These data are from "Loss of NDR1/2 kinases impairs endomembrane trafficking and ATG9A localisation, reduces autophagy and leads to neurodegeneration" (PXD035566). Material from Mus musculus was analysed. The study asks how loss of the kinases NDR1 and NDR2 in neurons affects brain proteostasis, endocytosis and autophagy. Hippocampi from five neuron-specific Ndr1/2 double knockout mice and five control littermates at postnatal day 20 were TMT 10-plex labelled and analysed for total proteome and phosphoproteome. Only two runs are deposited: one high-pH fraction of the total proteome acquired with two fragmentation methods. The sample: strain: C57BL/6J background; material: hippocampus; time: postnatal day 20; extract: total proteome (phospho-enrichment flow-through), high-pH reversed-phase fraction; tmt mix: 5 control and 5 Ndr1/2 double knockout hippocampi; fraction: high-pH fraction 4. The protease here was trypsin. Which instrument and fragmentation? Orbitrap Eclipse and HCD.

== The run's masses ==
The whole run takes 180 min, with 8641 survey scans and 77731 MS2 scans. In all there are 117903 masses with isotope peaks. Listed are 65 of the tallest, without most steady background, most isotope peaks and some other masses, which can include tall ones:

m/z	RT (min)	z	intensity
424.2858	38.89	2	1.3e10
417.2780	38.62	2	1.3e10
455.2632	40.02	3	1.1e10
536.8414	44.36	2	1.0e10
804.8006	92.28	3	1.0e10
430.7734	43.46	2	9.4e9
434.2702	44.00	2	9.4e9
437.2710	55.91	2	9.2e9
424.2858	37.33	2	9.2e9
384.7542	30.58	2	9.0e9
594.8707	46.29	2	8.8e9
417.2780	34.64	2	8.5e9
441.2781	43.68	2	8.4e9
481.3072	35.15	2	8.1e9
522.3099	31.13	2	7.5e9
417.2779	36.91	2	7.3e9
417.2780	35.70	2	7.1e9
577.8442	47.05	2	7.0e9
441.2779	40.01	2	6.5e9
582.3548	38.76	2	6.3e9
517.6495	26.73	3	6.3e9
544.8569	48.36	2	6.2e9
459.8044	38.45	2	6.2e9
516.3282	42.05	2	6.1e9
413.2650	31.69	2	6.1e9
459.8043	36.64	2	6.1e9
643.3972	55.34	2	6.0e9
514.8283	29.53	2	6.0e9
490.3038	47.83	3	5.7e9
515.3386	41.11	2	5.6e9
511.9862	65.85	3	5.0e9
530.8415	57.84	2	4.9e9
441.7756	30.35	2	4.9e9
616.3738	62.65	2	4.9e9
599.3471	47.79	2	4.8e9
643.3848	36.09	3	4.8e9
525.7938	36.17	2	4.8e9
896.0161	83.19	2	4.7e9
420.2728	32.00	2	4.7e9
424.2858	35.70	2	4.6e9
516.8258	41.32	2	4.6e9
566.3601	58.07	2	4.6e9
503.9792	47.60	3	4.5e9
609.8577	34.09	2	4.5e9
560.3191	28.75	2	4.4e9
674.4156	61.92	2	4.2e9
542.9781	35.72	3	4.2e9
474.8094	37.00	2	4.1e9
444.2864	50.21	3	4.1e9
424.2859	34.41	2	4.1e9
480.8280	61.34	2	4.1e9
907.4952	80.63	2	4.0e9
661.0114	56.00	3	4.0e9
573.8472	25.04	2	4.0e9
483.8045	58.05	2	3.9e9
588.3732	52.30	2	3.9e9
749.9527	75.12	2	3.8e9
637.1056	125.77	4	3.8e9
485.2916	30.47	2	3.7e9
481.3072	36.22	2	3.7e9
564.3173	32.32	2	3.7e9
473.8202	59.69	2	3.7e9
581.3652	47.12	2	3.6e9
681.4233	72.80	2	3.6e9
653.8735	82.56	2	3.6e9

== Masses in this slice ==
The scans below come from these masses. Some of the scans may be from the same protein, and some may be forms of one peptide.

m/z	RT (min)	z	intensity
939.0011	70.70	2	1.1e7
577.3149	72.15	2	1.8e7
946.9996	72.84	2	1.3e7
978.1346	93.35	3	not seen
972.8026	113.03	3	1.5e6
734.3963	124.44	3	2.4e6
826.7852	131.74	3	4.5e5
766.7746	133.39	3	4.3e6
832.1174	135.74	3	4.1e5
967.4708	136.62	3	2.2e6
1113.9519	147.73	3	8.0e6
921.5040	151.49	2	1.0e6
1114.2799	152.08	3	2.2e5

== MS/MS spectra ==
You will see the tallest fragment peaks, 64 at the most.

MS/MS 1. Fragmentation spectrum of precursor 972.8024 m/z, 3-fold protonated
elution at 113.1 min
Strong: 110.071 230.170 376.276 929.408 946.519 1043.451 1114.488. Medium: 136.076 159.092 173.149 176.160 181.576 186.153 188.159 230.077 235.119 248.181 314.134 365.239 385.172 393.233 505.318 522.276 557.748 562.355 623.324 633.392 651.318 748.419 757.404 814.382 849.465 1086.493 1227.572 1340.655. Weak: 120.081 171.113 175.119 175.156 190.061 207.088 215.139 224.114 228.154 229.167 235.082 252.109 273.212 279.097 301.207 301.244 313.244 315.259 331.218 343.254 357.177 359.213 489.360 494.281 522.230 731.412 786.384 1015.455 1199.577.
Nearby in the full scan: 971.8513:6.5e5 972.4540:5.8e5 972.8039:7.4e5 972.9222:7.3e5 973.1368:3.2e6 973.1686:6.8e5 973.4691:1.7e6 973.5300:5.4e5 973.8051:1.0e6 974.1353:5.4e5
Peak assignments: 110.071: immonium H, 136.076: immonium Y, 159.092: immonium W, 215.139: internal-IT, 224.114: internal-NH-CO, 230.077: internal-DN, 230.170: tag ion, 235.119: internal-HP, 252.109: internal-NH, 279.097: internal-YD, 314.134: internal-PTD, 365.239: a1, 376.276: y1, 385.172: internal-PTDA, 393.233: b1, 494.281: a2, 522.276: b2, 562.355: y2, 623.324: a3, 633.392: y3, 651.318: b3, 748.419: y4, 786.384: a4, 814.382: b4, 849.465: y5, 929.408: b5, 946.519: y6, 1015.455: a6, 1043.451: b6, 1086.493: a7, 1114.488: b7, 1199.577: a8, 1227.572: b8, 1340.655: b9
ID: [TMT6plex]-YEEYDNAIITMM[Oxidation]NHPTDAWK[TMT6plex]
Assignment confidence: 55%
Lower-ranked matches: [TMT6plex]-YEEYDNAIITM[Oxidation]MNHPTDAWK[TMT6plex] 40%
Too few site-determining ions to place the modification firmly.

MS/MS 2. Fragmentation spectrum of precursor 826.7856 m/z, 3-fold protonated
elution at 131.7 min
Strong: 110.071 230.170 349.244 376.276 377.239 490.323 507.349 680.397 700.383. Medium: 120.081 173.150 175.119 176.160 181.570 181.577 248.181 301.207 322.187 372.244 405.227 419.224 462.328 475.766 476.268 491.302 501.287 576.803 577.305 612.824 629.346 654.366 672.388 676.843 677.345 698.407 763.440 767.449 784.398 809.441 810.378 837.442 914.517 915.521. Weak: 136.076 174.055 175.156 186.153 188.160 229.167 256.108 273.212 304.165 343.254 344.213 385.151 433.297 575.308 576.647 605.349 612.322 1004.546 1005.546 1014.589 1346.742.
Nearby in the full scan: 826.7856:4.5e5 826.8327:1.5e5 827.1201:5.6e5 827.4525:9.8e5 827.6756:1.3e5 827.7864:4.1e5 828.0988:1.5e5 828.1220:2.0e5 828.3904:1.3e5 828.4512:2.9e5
Peak assignments: 110.071: immonium H, 120.081: immonium F, 136.076: immonium Y, 230.170: tag ion, 273.212: a1, 301.207: b1, 322.187: internal-AHL, 372.244: b2, 376.276: y1, 419.224: b6^2+, 475.766: b7^2+, 476.268: b7^2+ 13C, 491.302: y2, 501.287: b3, 576.803: b8^2+, 577.305: b8^2+ 13C, 612.322: b9^2+, 612.824: b9^2+ 13C, 629.346: b4, 654.366: y3, 672.388: a5, 676.843: b10^2+, 677.345: b10^2+ 13C, 700.383: b5, 767.449: y4, 837.442: b6, 914.517: y5, 915.521: y5 13C
ID: [TMT6plex]-AAEQAHLW[Oxidation]AELVFLYDK[TMT6plex]
Assignment confidence: 90%

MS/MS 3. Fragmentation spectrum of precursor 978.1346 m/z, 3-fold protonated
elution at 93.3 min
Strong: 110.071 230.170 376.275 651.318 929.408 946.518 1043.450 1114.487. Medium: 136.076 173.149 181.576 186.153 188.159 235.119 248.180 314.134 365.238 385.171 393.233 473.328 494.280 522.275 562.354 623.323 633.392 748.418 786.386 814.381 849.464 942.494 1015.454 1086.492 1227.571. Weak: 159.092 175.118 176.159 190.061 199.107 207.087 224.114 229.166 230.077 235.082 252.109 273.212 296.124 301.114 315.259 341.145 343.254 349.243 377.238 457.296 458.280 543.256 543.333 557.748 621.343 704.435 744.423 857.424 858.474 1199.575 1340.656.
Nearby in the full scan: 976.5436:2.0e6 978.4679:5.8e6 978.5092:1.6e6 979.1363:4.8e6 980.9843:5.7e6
Peak assignments: 110.071: immonium H, 136.076: immonium Y, 159.092: immonium W, 199.107: internal-PT, 224.114: internal-NH-CO, 230.077: internal-DN, 230.170: tag ion, 235.119: internal-HP, 252.109: internal-NH, 296.124: internal-PTD-H2O, 301.114: internal-DNA, 314.134: internal-PTD, 365.238: a1, 376.275: y1, 385.171: internal-PTDA, 393.233: b1, 494.280: a2, 522.275: b2, 562.354: y2, 623.323: a3, 633.392: y3, 651.318: b3, 748.418: y4, 786.386: a4, 814.381: b4, 849.464: y5, 929.408: b5, 946.518: y6, 1015.454: a6, 1043.450: b6, 1086.492: a7, 1114.487: b7, 1199.575: a8, 1227.571: b8, 1340.656: b9
ID: [TMT6plex]-YEEYDNAIITM[Oxidation]M[Oxidation]NHPTDAWK[TMT6plex]
Assignment confidence: 99%

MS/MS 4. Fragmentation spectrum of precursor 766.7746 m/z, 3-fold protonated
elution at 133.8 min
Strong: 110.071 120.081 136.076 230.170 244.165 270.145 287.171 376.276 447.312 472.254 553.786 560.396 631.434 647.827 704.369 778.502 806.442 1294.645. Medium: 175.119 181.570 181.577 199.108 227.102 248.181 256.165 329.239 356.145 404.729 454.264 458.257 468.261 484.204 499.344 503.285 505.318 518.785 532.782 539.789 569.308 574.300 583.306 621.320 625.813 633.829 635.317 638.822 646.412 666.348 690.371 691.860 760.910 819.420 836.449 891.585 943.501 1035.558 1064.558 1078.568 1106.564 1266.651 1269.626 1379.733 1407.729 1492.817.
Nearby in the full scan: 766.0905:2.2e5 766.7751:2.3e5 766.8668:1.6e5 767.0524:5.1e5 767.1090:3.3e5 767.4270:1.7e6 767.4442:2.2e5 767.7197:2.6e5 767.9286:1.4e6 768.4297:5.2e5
Peak assignments: 120.081: immonium F, 136.076: immonium Y, 230.170: tag ion, 256.165: internal-ALA, 376.276: y1, 447.312: y2, 468.261: b6^2+, 503.285: internal-ELIF, 532.782: b7^2+, 560.396: y3, 574.300: b8-H2O^2+, 583.306: b8^2+, 631.434: y4, 638.822: b9-H2O^2+, 647.827: b9^2+, 704.369: b10^2+, 760.910: b11^2+, 778.502: y5, 819.420: b5-NH3, 836.449: b5, 891.585: y6, 1064.558: b7, 1266.651: a9, 1294.645: b9, 1379.733: a10, 1407.729: b10
ID: [TMT6plex]-ARESYVETELIFALAK[TMT6plex]
Assignment confidence: 99%

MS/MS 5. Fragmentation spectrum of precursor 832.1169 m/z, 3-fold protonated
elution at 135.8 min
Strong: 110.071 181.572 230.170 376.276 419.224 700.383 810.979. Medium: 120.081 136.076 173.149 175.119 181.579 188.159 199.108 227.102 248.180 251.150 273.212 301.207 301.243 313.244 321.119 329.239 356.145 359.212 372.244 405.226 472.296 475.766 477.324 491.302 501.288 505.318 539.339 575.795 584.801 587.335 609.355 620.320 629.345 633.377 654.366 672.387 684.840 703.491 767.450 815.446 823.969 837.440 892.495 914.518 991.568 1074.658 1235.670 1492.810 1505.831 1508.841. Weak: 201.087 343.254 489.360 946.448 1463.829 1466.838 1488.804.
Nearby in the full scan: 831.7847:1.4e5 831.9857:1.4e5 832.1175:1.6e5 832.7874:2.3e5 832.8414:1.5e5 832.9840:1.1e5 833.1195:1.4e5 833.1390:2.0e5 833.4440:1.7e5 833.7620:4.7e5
Against scan 2, the neutral mass is about 15.99 Da heavier. The peaks in common include that scan's b6, b6^2+, b7^2+, y1, y2, y3, y4 and y5. Moved by the same mass, divided by the ion's charge: scan 2's b8^2+ to 584.801, b9^2+ to 620.320, b10^2+ to 684.840.
Peak assignments: 110.071: immonium H, 120.081: immonium F, 136.076: immonium Y, 201.087: internal-AE, 230.170: tag ion, 251.150: internal-HL, 273.212: a1, 301.207: b1, 372.244: b2, 376.276: y1, 419.224: b6^2+, 475.766: b7^2+, 491.302: y2, 501.288: b3, 575.795: b8-H2O^2+, 584.801: b8^2+, 620.320: b9^2+, 629.345: b4, 654.366: y3, 672.387: a5, 684.840: b10^2+, 700.383: b5, 767.450: y4, 837.440: b6, 914.518: y5
ID: [TMT6plex]-AAEQAHLW[Dioxidation]AELVFLYDK[TMT6plex]
Assignment confidence: 90%

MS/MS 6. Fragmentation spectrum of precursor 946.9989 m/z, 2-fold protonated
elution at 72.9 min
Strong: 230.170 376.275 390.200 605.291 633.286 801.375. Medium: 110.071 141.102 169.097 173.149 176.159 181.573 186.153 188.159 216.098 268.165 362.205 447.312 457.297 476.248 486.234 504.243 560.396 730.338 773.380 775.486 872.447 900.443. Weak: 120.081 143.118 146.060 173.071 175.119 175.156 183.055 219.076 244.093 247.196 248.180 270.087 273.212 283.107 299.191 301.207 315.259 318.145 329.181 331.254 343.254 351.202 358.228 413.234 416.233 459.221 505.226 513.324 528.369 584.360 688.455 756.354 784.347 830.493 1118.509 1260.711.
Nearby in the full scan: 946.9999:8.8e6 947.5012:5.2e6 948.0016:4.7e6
Peak assignments: 141.102: internal-PA-CO, 169.097: internal-PA, 216.098: internal-SQ, 230.170: tag ion, 244.093: internal-NE, 268.165: internal-PAV, 318.145: internal-VW[Dioxidation], 329.181: internal-SQL, 362.205: a1, 376.275: y1, 390.200: b1, 447.312: y2, 476.248: a2, 486.234: b2-H2O, 504.243: b2, 560.396: y3, 605.291: a3, 633.286: b3, 688.455: y4, 730.338: b4, 773.380: a5, 775.486: y5, 784.347: b5-NH3, 801.375: b5, 872.447: a6, 900.443: b6, 1118.509: b7, 1260.711: y9
ID: [TMT6plex]-C[Carbamidomethyl]NEPAVW[Dioxidation]SQLAK[TMT6plex]
Assignment confidence: 90%

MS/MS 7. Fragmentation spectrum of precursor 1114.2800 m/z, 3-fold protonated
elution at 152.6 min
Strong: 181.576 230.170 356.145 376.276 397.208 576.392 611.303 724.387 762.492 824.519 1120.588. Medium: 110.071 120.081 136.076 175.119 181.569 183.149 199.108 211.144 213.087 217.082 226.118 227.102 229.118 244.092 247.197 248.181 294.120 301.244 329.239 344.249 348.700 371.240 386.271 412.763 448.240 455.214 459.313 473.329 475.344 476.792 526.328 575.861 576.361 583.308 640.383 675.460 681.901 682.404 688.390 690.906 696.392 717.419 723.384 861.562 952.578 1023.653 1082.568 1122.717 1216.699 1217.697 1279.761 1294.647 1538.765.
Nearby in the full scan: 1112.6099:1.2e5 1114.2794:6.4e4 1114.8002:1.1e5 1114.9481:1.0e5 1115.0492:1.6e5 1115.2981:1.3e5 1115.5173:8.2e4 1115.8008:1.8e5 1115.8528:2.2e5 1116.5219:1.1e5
Peak assignments: 230.170: tag ion, 356.145: internal-PEE, 376.276: y1, 386.271: b1, 412.763: b5^2+, 455.214: internal-PEEV, 475.344: y2, 476.792: b6^2+, 526.328: b7^2+, 575.861: b8^2+, 576.361: b8^2+ 13C, 576.392: y3, 640.383: b9^2+, 675.460: y4, 681.901: b10-H2O^2+, 682.404: b10-H2O^2+ 13C, 690.906: b10^2+, 717.419: b11-H2O^2+, 762.492: y5, 824.519: b5, 861.562: y6, 952.578: b6, 1216.699: y9, 1217.697: y9 13C, 1279.761: b9
ID: [TMT6plex]-RPLIDQVVQ[Deamidated]TALSETQDPEEVSVTVK[TMT6plex]
Assignment confidence: 98%

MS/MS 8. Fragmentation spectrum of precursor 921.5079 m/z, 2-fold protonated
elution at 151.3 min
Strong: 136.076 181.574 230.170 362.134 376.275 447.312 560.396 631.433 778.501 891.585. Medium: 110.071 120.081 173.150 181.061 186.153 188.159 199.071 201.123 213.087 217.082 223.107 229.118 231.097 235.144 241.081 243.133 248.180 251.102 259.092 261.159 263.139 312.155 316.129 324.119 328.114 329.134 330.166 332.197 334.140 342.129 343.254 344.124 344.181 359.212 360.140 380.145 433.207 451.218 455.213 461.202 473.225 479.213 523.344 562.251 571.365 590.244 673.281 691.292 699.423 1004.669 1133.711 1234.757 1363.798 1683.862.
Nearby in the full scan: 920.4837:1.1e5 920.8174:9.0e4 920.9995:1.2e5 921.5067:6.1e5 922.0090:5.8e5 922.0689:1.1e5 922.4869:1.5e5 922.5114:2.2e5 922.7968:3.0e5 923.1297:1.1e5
Relative to scan 4, the neutral mass is about 456.30 Da lighter. Shared peaks include scan 4's y1, y2, y3, y4, y5 and y6. Moved by the same mass: that scan's b5 to 380.145 (b3 here).
Peak assignments: 120.081: immonium F, 136.076: immonium Y, 199.071: b2-H2O, 201.123: internal-VE-CO, 213.087: internal-ET-H2O, 217.082: b2, 223.107: internal-SY-CO, 229.118: internal-VE, 230.170: tag ion, 231.097: internal-ET, 235.144: internal-YV-CO, 243.133: internal-EL, 251.102: internal-SY, 261.159: internal-IF, 263.139: internal-YV, 312.155: internal-VET-H2O, 330.166: internal-VET, 332.197: internal-IFA, 342.129: internal-ETE-H2O, 344.181: internal-TEL, 360.140: internal-ETE, 362.134: b3-H2O, 376.275: y1, 380.145: b3, 447.312: y2, 451.218: a4, 461.202: b4-H2O, 473.225: internal-ETEL, 479.213: b4, 560.396: y3, 590.244: b5-H2O, 631.433: y4, 691.292: b6-H2O, 778.501: y5, 891.585: y6, 1004.669: y7, 1133.711: y8, 1234.757: y9, 1363.798: y10
ID: ESYVETELIFALAK[TMT6plex]
Assignment confidence: 99%

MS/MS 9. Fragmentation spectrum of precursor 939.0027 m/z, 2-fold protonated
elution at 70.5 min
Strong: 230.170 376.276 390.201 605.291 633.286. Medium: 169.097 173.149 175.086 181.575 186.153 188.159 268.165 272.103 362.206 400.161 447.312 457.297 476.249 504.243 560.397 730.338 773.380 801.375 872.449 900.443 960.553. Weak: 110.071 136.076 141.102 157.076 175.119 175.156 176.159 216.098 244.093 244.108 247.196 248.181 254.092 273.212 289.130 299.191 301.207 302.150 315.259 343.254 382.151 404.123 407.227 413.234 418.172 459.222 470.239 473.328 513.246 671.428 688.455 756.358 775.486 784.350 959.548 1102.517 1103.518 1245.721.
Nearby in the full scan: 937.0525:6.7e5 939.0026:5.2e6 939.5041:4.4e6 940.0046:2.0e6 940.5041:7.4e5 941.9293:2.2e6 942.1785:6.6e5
Compared with scan 6, the neutral mass is about 15.99 Da lighter. The peaks in common include scan 6's b4, b5, b6, y1, y2, y3, y4 and y5. Shifted by that mass: scan 6's b7 to 1102.517.
Peak assignments: 141.102: internal-PA-CO, 169.097: internal-PA, 216.098: internal-SQ, 230.170: tag ion, 244.093: internal-NE, 268.165: internal-PAV, 302.150: internal-VW[Oxidation], 362.206: a1, 376.276: y1, 390.201: b1, 400.161: internal-W[Oxidation]SQ-H2O, 418.172: internal-W[Oxidation]SQ, 447.312: y2, 470.239: internal-PAVW[Oxidation], 476.249: a2, 504.243: b2, 560.397: y3, 605.291: a3, 633.286: b3, 671.428: y4-NH3, 688.455: y4, 730.338: b4, 773.380: a5, 775.486: y5, 784.350: b5-NH3, 801.375: b5, 872.449: a6, 900.443: b6, 959.548: y6-H2O, 1102.517: b7
ID: [TMT6plex]-C[Carbamidomethyl]NEPAVW[Oxidation]SQLAK[TMT6plex]
Assignment confidence: 90%

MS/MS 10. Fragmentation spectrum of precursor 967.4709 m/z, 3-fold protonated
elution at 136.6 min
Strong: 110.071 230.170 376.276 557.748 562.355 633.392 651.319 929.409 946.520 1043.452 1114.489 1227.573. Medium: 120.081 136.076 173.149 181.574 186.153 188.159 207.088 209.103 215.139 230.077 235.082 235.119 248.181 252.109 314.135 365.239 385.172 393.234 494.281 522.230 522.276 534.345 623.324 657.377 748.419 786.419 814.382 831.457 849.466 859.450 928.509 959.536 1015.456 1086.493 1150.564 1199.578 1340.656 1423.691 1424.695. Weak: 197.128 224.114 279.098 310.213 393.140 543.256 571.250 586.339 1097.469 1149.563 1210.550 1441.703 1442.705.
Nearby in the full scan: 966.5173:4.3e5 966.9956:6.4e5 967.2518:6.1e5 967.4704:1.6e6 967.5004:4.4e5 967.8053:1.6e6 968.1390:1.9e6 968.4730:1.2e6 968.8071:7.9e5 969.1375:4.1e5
Against scan 3, this peptide measures about 31.99 Da lighter. Recurring here: that scan's b8, b9, y1, y2, y3, y4, y5 and y6.
Peak assignments: 110.071: immonium H, 136.076: immonium Y, 197.128: internal-IT-H2O, 215.139: internal-IT, 224.114: internal-NH-CO, 230.077: internal-DN, 230.170: tag ion, 235.119: internal-HP, 252.109: internal-NH, 279.098: internal-YD, 314.135: internal-PTD, 365.239: a1, 376.276: y1, 385.172: internal-PTDA, 393.140: internal-YDN, 393.234: b1, 494.281: a2, 522.276: b2, 562.355: y2, 571.250: internal-PTDAW, 623.324: a3, 633.392: y3, 651.319: b3, 748.419: y4, 814.382: b4, 831.457: y5-H2O, 849.466: y5, 928.509: y6-H2O, 929.409: b5, 946.520: y6, 1015.456: a6, 1043.452: b6, 1086.493: a7, 1097.469: b7-NH3, 1114.489: b7, 1199.578: a8, 1210.550: b8-NH3, 1227.573: b8, 1340.656: b9, 1423.691: b10-H2O, 1424.695: b10-H2O 13C, 1441.703: b10, 1442.705: b10 13C
ID: [TMT6plex]-YEEYDNAIITMMNHPTDAWK[TMT6plex]
Assignment confidence: 99%

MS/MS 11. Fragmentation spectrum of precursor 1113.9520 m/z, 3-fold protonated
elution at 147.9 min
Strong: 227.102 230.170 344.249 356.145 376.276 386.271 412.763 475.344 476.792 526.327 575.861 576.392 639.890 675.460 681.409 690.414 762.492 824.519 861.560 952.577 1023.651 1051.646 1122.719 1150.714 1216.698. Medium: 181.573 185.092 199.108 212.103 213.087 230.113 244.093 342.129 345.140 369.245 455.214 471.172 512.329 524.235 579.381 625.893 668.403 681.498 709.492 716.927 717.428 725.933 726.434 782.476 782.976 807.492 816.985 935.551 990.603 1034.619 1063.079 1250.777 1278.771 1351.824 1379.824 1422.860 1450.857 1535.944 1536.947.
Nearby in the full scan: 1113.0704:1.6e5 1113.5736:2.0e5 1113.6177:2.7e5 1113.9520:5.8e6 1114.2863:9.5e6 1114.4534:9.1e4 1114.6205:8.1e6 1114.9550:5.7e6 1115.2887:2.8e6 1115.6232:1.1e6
Against scan 7, the neutral mass is about 0.98 Da lighter. Shared peaks include scan 7's b8^2+, y1, y2, y3, y4, y5, y6 and y9. Shifted by that mass, divided by the ion's charge: that scan's b9 to 1278.771, b9^2+ to 639.890, b10^2+ to 690.414.
Peak assignments: 185.092: internal-DP-CO, 199.108: internal-PE-CO, 212.103: internal-QT-H2O, 213.087: internal-DP, 227.102: internal-PE, 230.113: internal-QT, 230.170: tag ion, 244.093: internal-DQ, 342.129: internal-DPE, 345.140: internal-TQD, 356.145: internal-PEE, 376.276: y1, 386.271: b1, 412.763: b5^2+, 455.214: internal-PEEV, 471.172: internal-DPEE, 475.344: y2, 476.792: b6^2+, 526.327: b7^2+, 575.861: b8^2+, 576.392: y3, 579.381: b3-NH3, 639.890: b9^2+, 675.460: y4, 681.409: b10-H2O^2+, 681.498: a4, 690.414: b10^2+, 709.492: b4, 716.927: b11-H2O^2+, 717.428: b11-H2O^2+ 13C, 725.933: b11^2+, 726.434: b11^2+ 13C, 762.492: y5, 782.476: b12^2+, 782.976: b12^2+ 13C, 807.492: b5-NH3, 816.985: b13-H2O^2+, 824.519: b5, 861.560: y6, 935.551: b6-NH3, 952.577: b6, 990.603: y7, 1023.651: a7, 1034.619: b7-NH3, 1051.646: b7, 1122.719: a8, 1150.714: b8, 1216.698: y9, 1250.777: a9, 1278.771: b9, 1351.824: a10, 1379.824: b10, 1422.860: a11, 1450.857: b11
ID: [TMT6plex]-RPLIDQVVQTALSETQDPEEVSVTVK[TMT6plex]
Assignment confidence: 99%

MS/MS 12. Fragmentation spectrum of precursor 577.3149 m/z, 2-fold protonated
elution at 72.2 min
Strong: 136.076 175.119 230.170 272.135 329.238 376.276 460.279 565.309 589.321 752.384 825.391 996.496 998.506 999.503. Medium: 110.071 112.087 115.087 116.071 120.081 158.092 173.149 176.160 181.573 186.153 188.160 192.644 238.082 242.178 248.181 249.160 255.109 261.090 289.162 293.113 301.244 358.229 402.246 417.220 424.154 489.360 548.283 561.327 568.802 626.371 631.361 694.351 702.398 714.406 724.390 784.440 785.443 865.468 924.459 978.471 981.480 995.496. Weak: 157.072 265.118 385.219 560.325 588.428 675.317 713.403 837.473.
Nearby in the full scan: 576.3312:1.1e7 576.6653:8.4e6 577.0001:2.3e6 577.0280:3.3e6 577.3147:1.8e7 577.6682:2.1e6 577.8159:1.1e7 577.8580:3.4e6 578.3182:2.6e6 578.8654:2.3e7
Peak assignments: 112.087: immonium R-NH3, 136.076: immonium Y, 158.092: y1-NH3, 175.119: y1, 230.170: tag ion, 261.090: internal-ME, 265.118: internal-EY-CO, 272.135: y2-NH3, 289.162: y2, 293.113: internal-EY, 301.244: a1, 329.238: b1, 385.219: y3-NH3, 402.246: y3, 424.154: internal-MEY, 460.279: b2, 548.283: y4-NH3, 561.327: a3, 565.309: y4, 568.802: parent-NH3^2+, 589.321: b3, 694.351: y5, 724.390: a4, 752.384: b4, 825.391: y6, 837.473: a5, 865.468: b5
ID: [TMT6plex]-VMEYINR
Assignment confidence: 99%

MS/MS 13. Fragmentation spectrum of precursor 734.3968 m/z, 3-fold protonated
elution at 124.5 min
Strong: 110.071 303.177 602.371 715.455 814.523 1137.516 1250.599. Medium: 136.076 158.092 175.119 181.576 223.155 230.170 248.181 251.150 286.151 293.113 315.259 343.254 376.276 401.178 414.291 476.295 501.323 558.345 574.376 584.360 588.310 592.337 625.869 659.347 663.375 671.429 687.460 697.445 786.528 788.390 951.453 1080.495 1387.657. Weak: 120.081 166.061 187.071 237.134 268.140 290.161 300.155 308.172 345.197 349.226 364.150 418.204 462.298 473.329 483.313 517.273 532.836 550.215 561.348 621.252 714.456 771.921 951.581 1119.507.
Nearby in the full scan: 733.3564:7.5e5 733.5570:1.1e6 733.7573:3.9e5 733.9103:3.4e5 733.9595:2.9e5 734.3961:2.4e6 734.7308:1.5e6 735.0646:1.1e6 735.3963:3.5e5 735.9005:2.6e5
Peak assignments: 110.071: immonium H, 136.076: immonium Y, 158.092: y1-NH3, 175.119: y1, 187.071: internal-GE, 223.155: internal-HL-CO, 230.170: tag ion, 237.134: internal-VH, 251.150: internal-HL, 286.151: y3-NH3, 293.113: internal-EY, 300.155: internal-LGE, 303.177: y3, 308.172: internal-HLG, 315.259: a1, 343.254: b1, 364.150: internal-YQ[Deamidated]A, 401.178: y4-NH3, 414.291: b2, 418.204: y4, 473.329: a3, 476.295: b7^2+, 483.313: b3-H2O, 501.323: b3, 517.273: y5, 532.836: b8^2+, 561.348: b9^2+, 574.376: a4, 584.360: b4-H2O, 588.310: y6, 602.371: b4, 625.869: b10^2+, 659.347: y7, 687.460: a5, 697.445: b5-H2O, 715.455: b5, 771.921: b12^2+, 786.528: a6, 788.390: y8, 814.523: b6, 951.453: y9, 951.581: b7, 1080.495: y10, 1119.507: y11-H2O, 1137.516: y11, 1250.599: y12, 1387.657: y13
ID: [TMT6plex]-LASTLVHLGEYQ[Deamidated]AAVDGAR
Assignment confidence: 99%

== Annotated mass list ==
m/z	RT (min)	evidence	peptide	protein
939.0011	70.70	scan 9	[TMT6plex]-C[Carbamidomethyl]NEPAVW[Oxidation]SQLAK[TMT6plex]	Cltc
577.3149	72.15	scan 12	[TMT6plex]-VMEYINR	Cltc
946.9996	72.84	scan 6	[TMT6plex]-C[Carbamidomethyl]NEPAVW[Dioxidation]SQLAK[TMT6plex]	Cltc
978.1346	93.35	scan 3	[TMT6plex]-YEEYDNAIITM[Oxidation]M[Oxidation]NHPTDAWK[TMT6plex]	Cltc
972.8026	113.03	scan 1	[TMT6plex]-YEEYDNAIITMM[Oxidation]NHPTDAWK[TMT6plex] (site uncertain)	Cltc
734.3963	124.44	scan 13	[TMT6plex]-LASTLVHLGEYQ[Deamidated]AAVDGAR	Cltc
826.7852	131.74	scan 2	[TMT6plex]-AAEQAHLW[Oxidation]AELVFLYDK[TMT6plex]	Cltc
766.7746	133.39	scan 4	[TMT6plex]-ARESYVETELIFALAK[TMT6plex]	Cltc
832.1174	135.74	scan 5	[TMT6plex]-AAEQAHLW[Dioxidation]AELVFLYDK[TMT6plex]	Cltc
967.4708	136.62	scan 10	[TMT6plex]-YEEYDNAIITMMNHPTDAWK[TMT6plex]	Cltc
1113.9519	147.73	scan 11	[TMT6plex]-RPLIDQVVQTALSETQDPEEVSVTVK[TMT6plex]	Cltc
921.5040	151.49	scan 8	ESYVETELIFALAK[TMT6plex]	Cltc
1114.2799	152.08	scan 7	[TMT6plex]-RPLIDQVVQ[Deamidated]TALSETQDPEEVSVTVK[TMT6plex]	Cltc

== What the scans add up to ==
- Scans 1, 2, 3, 4, 5, 6, 7, 8, 9, 10, 11, 12 and 13: 8 peptides of Clathrin heavy chain 1 (Cltc, Q68FD5). These scans cover residues 968-993, 1040-1046, 1102-1113, 1164-1179, 1227-1245 and 1351-1387 of its 1675 residues.